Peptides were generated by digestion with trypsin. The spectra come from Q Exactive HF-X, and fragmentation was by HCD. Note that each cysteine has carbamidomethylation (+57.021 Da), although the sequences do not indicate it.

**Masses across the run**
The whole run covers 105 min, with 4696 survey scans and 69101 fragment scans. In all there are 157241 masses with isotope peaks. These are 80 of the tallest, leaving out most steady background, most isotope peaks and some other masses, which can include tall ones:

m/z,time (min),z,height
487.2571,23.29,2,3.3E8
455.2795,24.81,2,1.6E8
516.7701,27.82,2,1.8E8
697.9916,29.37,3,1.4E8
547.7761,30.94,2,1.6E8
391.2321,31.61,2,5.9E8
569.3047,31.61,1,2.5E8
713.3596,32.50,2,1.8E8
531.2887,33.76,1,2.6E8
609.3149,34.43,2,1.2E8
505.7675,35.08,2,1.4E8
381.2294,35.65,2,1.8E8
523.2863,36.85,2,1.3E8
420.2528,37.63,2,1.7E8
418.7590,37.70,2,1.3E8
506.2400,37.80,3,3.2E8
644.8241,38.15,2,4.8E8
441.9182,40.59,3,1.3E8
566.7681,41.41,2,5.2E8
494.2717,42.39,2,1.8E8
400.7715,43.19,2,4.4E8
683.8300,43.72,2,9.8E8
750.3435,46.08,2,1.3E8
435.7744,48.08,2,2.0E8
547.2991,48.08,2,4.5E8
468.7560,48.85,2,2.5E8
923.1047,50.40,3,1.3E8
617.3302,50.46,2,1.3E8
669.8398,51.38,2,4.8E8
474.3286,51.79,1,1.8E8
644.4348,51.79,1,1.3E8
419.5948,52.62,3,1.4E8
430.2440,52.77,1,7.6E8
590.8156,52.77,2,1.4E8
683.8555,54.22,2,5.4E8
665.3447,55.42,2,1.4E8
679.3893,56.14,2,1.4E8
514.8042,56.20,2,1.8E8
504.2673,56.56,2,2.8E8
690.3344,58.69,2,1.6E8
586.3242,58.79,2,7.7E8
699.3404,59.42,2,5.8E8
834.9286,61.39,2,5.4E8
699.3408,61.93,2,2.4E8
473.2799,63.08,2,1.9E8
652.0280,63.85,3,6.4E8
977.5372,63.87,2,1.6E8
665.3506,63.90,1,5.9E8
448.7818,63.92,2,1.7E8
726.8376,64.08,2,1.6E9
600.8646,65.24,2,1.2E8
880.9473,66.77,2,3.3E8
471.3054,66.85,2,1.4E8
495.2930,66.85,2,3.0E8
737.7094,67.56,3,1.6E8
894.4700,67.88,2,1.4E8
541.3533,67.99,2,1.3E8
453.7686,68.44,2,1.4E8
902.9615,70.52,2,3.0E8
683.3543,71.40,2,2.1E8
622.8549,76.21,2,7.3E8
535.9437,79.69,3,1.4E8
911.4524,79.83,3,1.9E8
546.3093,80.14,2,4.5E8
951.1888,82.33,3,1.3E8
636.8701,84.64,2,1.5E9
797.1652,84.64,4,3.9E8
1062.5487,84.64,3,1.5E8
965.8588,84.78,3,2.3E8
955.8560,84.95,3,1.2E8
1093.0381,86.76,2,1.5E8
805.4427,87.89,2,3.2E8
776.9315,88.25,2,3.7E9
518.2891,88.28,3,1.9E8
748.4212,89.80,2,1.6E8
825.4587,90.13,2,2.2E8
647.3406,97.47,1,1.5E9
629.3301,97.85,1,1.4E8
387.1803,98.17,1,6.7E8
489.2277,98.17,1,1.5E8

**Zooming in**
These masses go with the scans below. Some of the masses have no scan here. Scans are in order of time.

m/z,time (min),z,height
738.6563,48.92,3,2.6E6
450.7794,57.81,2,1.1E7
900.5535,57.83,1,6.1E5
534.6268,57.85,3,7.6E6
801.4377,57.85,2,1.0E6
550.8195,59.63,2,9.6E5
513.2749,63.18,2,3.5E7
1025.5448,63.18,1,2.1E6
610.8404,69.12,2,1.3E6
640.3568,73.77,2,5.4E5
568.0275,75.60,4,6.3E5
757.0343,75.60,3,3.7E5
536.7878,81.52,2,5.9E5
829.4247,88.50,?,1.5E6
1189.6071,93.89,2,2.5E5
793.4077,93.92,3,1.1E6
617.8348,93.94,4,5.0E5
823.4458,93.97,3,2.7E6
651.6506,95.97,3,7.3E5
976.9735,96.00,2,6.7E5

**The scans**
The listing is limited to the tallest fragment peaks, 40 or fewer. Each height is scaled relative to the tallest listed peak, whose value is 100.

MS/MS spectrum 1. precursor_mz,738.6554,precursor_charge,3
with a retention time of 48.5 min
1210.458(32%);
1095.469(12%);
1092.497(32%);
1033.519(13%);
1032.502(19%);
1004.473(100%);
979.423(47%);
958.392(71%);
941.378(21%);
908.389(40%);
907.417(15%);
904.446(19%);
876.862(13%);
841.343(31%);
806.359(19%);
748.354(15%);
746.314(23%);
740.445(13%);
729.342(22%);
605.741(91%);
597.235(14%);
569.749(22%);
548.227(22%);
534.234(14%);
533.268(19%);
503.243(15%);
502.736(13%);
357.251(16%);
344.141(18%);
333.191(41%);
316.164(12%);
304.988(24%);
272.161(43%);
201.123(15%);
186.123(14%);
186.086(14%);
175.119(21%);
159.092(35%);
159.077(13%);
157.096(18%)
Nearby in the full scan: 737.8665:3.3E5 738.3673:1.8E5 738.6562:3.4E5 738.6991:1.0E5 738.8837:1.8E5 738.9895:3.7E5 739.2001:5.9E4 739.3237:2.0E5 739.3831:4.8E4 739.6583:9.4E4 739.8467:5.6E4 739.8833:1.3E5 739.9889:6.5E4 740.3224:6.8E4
Hits: no reliable match

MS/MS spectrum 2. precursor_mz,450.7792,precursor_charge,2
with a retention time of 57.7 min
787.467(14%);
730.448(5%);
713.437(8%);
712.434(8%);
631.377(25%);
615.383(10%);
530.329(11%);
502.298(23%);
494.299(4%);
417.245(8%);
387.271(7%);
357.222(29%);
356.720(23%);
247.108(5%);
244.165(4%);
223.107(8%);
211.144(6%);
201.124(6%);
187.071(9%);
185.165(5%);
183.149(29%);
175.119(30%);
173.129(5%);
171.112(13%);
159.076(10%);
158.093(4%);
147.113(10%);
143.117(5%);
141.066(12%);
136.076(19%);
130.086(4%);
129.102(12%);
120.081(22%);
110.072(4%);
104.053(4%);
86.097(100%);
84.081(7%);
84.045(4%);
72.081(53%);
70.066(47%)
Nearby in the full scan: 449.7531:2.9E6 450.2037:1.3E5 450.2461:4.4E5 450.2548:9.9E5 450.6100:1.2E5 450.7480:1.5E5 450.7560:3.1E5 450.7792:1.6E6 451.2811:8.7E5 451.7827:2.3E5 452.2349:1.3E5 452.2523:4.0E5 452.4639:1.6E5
Hits:
#1 LGVTLIER (0.99)
Labelled peaks:
72.081  imm V
84.045  imm E-H2O
86.097  imm L/I
143.117  a2
158.093  y1-NH3
171.112  b2
173.129  int VT-CO
175.119  y1
201.124  int VT
356.720  y6-H2O 2+
417.245  y3
530.329  y4
631.377  y5
712.434  y6-H2O
730.448  y6
787.467  y7

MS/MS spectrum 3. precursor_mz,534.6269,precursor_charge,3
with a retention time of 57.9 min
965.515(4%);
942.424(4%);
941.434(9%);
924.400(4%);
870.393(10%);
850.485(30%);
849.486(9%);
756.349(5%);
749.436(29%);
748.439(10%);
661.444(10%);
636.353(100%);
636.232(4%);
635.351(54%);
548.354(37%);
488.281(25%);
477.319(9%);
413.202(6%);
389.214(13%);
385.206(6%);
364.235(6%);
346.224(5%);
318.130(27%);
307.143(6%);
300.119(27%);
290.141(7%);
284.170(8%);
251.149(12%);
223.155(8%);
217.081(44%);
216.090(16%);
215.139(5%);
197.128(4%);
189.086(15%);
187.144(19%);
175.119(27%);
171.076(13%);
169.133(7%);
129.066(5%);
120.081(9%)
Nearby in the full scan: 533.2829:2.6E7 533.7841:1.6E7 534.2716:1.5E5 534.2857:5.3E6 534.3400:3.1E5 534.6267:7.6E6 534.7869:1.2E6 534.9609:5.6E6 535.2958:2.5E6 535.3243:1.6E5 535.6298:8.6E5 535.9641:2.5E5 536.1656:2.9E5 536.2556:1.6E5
Hits:
#1 HILLAIANDDELHK (0.99)
Labelled peaks:
223.155  a2
251.149  b2
284.170  y2
346.224  b3-H2O
364.235  b3
477.319  b4
548.354  b5
661.444  b6
756.349  y6
870.393  y7
924.400  y8-NH3
941.434  y8
Probably co-isolated: TDTIFVVDR/2 at m/z 533.28, with y1 175.119, b2 217.081, b3 318.130, y3 389.214, y4 488.281, y5 635.351, y6 748.439, y7 849.486

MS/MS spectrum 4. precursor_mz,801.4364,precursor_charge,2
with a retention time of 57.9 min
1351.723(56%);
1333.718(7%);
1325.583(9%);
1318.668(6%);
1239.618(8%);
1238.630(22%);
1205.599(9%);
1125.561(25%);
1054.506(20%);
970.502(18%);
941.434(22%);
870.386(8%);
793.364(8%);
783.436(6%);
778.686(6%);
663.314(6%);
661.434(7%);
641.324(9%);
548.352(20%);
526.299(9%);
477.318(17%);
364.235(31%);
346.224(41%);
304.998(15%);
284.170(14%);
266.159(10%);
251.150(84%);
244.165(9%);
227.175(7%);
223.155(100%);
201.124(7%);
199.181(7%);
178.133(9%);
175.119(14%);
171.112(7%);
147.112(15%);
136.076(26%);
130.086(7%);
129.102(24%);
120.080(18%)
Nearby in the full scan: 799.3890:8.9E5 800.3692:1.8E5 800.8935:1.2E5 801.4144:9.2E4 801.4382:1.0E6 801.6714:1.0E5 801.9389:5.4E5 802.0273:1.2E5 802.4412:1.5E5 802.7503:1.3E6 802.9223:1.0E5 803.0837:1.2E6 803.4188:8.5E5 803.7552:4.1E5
The same neutral mass as scan 3, in a different charge state and at about the same time. The peaks in common include scan 3's b2, b3, b4, b5, b6, y2, y7 and y8.
Hits:
#1 HILLAIANDDELHK (0.99)
Labelled peaks:
129.102  y1-H2O
130.086  y1-NH3
147.112  y1
199.181  int IL-CO
223.155  a2
227.175  int IL
251.150  b2
266.159  y2-H2O
284.170  y2
346.224  b3-H2O
364.235  b3
477.318  b4
526.299  y4
548.352  b5
641.324  y5
661.434  b6
870.386  y7
941.434  y8
1054.506  y9
1125.561  y10
1205.599  b11
1238.630  y11
1333.718  y12-H2O
1351.723  y12

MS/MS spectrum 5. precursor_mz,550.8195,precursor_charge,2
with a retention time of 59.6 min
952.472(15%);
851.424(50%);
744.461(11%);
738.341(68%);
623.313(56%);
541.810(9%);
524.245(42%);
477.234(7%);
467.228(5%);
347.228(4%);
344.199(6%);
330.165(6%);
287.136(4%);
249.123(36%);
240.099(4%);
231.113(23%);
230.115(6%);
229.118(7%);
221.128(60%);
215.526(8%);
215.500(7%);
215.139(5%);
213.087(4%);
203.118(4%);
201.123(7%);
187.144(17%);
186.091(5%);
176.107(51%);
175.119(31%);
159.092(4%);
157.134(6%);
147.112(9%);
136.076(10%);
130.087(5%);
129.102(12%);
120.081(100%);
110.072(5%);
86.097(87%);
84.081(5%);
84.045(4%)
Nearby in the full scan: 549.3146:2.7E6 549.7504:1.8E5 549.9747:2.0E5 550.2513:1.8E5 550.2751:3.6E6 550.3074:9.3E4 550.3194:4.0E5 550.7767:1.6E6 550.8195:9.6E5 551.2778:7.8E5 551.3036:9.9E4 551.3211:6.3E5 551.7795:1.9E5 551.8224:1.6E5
Hits:
#1 QEVGGLGISIK (0.90)
Labelled peaks:
84.045  imm E-H2O
84.081  imm K-NH3
86.097  imm L/I
129.102  y1-H2O
130.087  y1-NH3
147.112  y1
230.115  a2
240.099  b2-H2O
347.228  y3
541.810  parent-H2O 2+
623.313  b7-H2O
744.461  y8

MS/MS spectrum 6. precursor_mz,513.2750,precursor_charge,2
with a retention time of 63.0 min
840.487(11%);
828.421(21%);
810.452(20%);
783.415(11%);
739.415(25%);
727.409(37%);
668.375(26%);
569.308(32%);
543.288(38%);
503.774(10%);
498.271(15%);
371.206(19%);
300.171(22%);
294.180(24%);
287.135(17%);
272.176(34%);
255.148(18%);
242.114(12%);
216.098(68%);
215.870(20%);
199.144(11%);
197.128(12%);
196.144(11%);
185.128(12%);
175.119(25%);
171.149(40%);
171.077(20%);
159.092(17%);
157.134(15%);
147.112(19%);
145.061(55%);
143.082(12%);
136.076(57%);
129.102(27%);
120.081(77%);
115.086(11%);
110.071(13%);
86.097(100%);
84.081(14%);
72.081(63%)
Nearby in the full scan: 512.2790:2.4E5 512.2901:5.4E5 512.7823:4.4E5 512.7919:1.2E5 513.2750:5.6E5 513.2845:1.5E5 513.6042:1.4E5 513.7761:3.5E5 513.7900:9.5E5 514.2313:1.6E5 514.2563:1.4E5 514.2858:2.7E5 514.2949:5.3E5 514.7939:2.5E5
Hits:
#1 SGAAAVAGFFK (0.99)
Labelled peaks:
72.081  imm V
84.081  imm K-NH3
115.086  int AA-CO
120.081  imm F
129.102  y1-H2O
143.082  int AA
145.061  b2
147.112  y1
216.098  b3
287.135  b4
294.180  y2
498.271  y4
569.308  y5
668.375  y6
739.415  y7
810.452  y8

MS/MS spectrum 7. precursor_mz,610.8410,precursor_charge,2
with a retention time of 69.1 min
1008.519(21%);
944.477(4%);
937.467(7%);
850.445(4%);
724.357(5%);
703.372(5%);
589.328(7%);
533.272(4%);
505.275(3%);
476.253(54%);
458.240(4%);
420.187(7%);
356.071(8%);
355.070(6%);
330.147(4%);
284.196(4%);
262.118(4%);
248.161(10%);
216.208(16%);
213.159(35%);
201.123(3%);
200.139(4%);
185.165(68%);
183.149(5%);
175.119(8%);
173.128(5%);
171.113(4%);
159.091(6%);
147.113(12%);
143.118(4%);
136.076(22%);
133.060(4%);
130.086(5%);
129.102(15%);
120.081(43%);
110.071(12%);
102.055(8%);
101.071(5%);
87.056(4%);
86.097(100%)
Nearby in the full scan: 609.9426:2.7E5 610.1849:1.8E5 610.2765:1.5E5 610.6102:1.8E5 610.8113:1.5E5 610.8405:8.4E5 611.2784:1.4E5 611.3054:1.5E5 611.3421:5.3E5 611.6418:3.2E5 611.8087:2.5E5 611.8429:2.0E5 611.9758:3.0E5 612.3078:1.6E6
Hits:
#1 IVASFNIPMTK (0.99)
Labelled peaks:
86.097  imm L/I
87.056  imm N
120.081  imm F
129.102  y1-H2O
130.086  y1-NH3
143.118  int VA-CO
147.113  y1
171.113  int VA
185.165  a2
213.159  b2
248.161  y2
262.118  int FN
284.196  b3
330.147  int PMT
420.187  int ASFN
458.240  y4-H2O
476.253  y4
589.328  y5
703.372  y6
850.445  y7
937.467  y8
1008.519  y9

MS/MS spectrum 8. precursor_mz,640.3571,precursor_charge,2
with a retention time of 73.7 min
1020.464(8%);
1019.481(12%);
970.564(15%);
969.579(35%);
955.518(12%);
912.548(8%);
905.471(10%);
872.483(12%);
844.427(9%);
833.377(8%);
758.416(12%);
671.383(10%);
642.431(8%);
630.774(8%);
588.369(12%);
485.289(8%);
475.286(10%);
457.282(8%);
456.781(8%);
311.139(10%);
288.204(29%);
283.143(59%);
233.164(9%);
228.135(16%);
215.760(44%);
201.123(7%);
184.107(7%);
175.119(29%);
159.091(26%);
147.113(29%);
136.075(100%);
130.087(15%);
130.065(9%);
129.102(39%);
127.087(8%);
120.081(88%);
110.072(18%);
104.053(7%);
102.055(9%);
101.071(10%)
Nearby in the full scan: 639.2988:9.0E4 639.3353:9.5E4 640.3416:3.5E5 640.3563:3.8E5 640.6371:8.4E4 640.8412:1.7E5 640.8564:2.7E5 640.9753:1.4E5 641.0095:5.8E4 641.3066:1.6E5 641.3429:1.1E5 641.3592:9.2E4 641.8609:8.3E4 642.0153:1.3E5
Hits:
#1 YFGPNLLQTVK (0.99)
Labelled peaks:
101.071  imm Q
120.081  imm F
129.102  y1-H2O
130.087  y1-NH3
136.075  imm Y
147.113  y1
201.123  int TV
228.135  int NL
283.143  a2
311.139  b2
456.781  y8 2+
457.282  y4-H2O
475.286  y4
485.289  y9 2+
588.369  y5
912.548  y8
969.579  y9

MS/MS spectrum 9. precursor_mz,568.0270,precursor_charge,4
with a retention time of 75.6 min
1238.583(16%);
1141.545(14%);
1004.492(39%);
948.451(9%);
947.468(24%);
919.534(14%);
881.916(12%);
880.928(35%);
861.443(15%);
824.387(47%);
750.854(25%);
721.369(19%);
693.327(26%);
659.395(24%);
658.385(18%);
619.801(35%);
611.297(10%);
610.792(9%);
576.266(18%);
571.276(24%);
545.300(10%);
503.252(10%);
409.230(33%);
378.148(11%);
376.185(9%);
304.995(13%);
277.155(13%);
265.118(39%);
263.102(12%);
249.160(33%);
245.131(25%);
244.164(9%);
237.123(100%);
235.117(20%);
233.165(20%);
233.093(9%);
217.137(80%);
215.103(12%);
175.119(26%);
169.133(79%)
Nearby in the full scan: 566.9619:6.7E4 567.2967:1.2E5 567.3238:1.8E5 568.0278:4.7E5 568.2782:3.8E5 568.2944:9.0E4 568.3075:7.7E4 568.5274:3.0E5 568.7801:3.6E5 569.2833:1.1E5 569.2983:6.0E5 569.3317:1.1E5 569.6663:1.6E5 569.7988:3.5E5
Hits:
#1 IMTYLFDFPHGPEPNTPHR (0.99)
Labelled peaks:
175.119  y1
217.137  a2
233.093  int MT
235.117  int PH
237.123  int TY-CO
245.131  b2
249.160  int YL-CO
263.102  int FD
265.118  int TY
277.155  int YL
376.185  int LFD
409.230  y3
571.276  y10 2+
610.792  y11-H2O 2+
611.297  y11-NH3 2+
619.801  y11 2+
693.327  y12 2+
721.369  y6
750.854  y13 2+
824.387  y14 2+
880.928  y15 2+
947.468  y8
1004.492  y9
1141.545  y10
1238.583  y11

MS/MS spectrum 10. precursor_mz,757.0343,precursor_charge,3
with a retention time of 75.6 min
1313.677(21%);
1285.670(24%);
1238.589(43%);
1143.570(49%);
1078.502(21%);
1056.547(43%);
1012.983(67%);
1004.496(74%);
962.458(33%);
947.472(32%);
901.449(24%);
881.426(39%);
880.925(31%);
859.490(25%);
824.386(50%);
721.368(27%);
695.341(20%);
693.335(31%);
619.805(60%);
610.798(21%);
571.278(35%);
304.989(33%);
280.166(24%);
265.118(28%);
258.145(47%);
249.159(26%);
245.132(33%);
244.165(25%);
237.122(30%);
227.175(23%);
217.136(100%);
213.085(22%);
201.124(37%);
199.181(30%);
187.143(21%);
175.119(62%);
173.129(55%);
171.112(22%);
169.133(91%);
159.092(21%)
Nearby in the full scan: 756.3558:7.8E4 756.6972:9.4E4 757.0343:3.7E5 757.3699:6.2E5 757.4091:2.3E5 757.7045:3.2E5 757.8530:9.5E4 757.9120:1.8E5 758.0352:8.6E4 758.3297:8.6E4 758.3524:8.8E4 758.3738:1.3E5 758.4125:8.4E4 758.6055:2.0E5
Same neutral mass as scan 9, at another charge and at about the same time. Shared peaks include scan 9's y6, y8, y9, y10 2+, y11 2+, y12 2+, y14 2+ and y15 2+.
Hits:
#1 IMTYLFDFPHGPEPNTPHR (0.99)
Labelled peaks:
175.119  y1
217.136  a2
237.122  int TY-CO
245.132  b2
265.118  int TY
571.278  y10 2+
610.798  y11-H2O 2+
619.805  y11 2+
693.335  y12 2+
721.368  y6
824.386  y14 2+
880.925  y15 2+
881.426  y15 2+ isotope
947.472  y8
962.458  y16 2+
1004.496  y9
1012.983  y17 2+
1078.502  y18 2+

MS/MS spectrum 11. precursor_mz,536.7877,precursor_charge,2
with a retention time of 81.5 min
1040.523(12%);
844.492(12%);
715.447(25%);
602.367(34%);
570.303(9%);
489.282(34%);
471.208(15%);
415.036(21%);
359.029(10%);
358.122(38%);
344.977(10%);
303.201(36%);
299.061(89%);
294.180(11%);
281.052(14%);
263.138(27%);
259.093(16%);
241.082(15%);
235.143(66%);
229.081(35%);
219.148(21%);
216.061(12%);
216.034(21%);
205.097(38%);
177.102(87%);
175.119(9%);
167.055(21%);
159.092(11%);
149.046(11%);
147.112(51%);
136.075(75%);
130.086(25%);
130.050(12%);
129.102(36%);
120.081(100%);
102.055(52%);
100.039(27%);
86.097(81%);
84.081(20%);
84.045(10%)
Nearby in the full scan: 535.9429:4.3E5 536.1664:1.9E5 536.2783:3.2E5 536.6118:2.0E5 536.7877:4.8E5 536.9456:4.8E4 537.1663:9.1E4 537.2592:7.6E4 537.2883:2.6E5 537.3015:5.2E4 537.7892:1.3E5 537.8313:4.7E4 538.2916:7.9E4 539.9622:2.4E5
Hits:
#1 (+42.01)-GEELLWGVK (0.99)
Labelled peaks:
84.045  imm E-H2O
84.081  imm K-NH3
86.097  imm L/I
100.039  b1
102.055  imm E
129.102  y1-H2O
130.086  y1-NH3
147.112  y1
159.092  imm W
229.081  b2
303.201  y3
358.122  b3
471.208  b4
489.282  y4
602.367  y5
715.447  y6
844.492  y7

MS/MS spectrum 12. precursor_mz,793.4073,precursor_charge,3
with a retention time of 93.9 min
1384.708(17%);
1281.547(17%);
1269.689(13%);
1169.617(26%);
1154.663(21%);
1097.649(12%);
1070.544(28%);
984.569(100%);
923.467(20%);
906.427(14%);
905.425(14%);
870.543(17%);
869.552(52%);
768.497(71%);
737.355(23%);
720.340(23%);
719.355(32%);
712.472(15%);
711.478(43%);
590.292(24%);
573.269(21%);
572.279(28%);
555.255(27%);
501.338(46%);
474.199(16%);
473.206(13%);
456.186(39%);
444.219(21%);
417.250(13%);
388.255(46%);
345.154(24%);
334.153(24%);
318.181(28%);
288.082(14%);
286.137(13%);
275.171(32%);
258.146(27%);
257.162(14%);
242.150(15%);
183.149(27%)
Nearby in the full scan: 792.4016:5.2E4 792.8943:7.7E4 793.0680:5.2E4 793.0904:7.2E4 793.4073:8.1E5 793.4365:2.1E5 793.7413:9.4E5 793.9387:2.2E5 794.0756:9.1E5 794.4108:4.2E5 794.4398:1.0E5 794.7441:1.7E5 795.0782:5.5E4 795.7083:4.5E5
Hits:
#1 QGGFTVFWADDGLDTGPILLQK (0.99)
Labelled peaks:
242.150  int LQ
257.162  y2-H2O
258.146  y2-NH3
275.171  y2
286.137  int DGL
288.082  int DDG
334.153  int FW
388.255  y3
473.206  b5-H2O
474.199  b5-NH3
501.338  y4
572.279  b6-H2O
573.269  b6-NH3
590.292  b6
711.478  y6
719.355  b7-H2O
720.340  b7-NH3
737.355  b7
768.497  y7
869.552  y8
905.425  b8-H2O
906.427  b8-NH3
984.569  y9
1097.649  y10
1154.663  y11
1269.689  y12
1281.547  b12
1384.708  y13

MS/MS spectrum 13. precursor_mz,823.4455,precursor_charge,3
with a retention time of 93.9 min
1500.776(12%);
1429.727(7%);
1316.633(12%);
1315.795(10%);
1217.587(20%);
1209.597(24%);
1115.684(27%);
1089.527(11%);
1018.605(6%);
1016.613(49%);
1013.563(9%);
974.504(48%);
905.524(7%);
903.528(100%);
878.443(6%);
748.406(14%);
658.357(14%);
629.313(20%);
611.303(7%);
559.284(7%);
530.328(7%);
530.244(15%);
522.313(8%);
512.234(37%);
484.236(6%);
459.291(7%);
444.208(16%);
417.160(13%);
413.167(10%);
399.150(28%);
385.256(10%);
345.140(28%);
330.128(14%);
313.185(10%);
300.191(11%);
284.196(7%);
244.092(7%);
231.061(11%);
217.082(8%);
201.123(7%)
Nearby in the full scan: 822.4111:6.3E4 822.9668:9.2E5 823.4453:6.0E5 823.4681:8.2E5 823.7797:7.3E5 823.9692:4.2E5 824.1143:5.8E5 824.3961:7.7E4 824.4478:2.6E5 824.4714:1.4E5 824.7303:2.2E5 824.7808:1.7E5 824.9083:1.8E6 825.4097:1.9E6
Hits:
#1 TDQVIQALVALVQDPEPEHPLR (0.99)
Labelled peaks:
217.082  b2
284.196  int ALV
313.185  int IQA
345.140  b3
385.256  y3
444.208  b4
522.313  y4
748.406  y6
974.504  y8
1089.527  y9
1217.587  y10
1429.727  y12
1500.776  y13

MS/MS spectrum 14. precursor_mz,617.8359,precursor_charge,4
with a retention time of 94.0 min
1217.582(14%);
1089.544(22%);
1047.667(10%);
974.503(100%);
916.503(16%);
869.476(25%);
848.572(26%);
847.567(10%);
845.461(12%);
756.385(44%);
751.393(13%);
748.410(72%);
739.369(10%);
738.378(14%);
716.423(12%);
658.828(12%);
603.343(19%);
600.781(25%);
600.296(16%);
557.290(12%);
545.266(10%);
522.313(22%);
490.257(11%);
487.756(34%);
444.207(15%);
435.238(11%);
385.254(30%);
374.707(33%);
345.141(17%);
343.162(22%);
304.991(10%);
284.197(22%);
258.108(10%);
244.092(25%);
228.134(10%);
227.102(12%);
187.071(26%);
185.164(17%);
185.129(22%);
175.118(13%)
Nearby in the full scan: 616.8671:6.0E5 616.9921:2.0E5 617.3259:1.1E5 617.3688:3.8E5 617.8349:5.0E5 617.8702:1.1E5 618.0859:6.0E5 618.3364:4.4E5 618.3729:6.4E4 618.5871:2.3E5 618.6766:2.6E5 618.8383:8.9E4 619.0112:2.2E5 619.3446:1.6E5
Same neutral mass as scan 13, at another charge and at about the same time. Recurring here: that scan's b3, b4, y3, y4, y6, y8 and y10.
Hits:
#1 TDQVIQALVALVQDPEPEHPLR (0.99)
Labelled peaks:
175.118  y1
185.129  int AL
227.102  int PE
228.134  int QV
244.092  int DQ
284.197  int ALV
343.162  int DQV
345.141  b3
374.707  y6 2+
385.254  y3
444.207  b4
487.756  y8 2+
522.313  y4
545.266  y9 2+
557.290  b5
600.296  y10-H2O 2+
600.781  y10-NH3 2+
658.828  y11 2+
738.378  b7-H2O
739.369  b7-NH3
748.410  y6
756.385  b7
869.476  b8
974.503  y8
1217.582  y10

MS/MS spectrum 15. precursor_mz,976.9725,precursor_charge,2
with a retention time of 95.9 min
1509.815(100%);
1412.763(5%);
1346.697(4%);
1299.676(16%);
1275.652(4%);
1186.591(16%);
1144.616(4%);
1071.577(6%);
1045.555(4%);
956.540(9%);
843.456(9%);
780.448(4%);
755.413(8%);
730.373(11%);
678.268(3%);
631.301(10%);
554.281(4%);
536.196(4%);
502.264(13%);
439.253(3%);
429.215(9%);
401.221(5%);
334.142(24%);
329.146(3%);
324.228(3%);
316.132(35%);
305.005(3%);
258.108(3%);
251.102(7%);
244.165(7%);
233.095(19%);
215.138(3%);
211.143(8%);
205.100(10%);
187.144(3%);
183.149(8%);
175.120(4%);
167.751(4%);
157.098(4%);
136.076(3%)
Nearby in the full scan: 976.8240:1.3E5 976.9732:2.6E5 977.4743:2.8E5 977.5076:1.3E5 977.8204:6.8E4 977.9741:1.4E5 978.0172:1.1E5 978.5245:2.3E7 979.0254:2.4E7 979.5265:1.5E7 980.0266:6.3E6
Hits: no confident match

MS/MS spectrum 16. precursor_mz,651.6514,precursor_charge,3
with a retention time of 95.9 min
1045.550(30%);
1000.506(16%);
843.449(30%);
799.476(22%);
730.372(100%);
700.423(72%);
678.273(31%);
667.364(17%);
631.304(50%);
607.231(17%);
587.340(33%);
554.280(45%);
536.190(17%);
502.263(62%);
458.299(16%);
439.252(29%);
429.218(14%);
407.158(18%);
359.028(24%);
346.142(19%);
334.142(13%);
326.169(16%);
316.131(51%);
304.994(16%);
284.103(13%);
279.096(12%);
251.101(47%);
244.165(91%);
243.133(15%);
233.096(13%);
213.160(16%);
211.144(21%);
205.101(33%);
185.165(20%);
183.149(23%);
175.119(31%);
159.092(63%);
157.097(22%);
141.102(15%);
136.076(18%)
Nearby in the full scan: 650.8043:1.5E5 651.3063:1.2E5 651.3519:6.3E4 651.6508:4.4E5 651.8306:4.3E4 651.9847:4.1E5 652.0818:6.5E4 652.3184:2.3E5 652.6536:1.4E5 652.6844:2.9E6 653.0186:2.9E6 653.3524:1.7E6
Hits: no confident match

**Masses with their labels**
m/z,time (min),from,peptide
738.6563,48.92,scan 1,unknown
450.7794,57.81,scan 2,LGVTLIER
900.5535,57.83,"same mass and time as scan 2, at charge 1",LGVTLIER
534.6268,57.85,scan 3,HILLAIANDDELHK
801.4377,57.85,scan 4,HILLAIANDDELHK
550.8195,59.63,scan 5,QEVGGLGISIK
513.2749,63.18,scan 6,SGAAAVAGFFK
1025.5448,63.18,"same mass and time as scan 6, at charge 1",SGAAAVAGFFK
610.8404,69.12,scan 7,IVASFNIPMTK
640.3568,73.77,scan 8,YFGPNLLQTVK
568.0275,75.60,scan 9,IMTYLFDFPHGPEPNTPHR
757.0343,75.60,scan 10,IMTYLFDFPHGPEPNTPHR
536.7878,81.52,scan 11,(+42.01)-GEELLWGVK
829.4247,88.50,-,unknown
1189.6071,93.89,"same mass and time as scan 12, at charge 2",QGGFTVFWADDGLDTGPILLQK
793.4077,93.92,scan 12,QGGFTVFWADDGLDTGPILLQK
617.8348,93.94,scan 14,TDQVIQALVALVQDPEPEHPLR
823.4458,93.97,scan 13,TDQVIQALVALVQDPEPEHPLR
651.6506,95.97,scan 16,unknown
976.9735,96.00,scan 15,unknown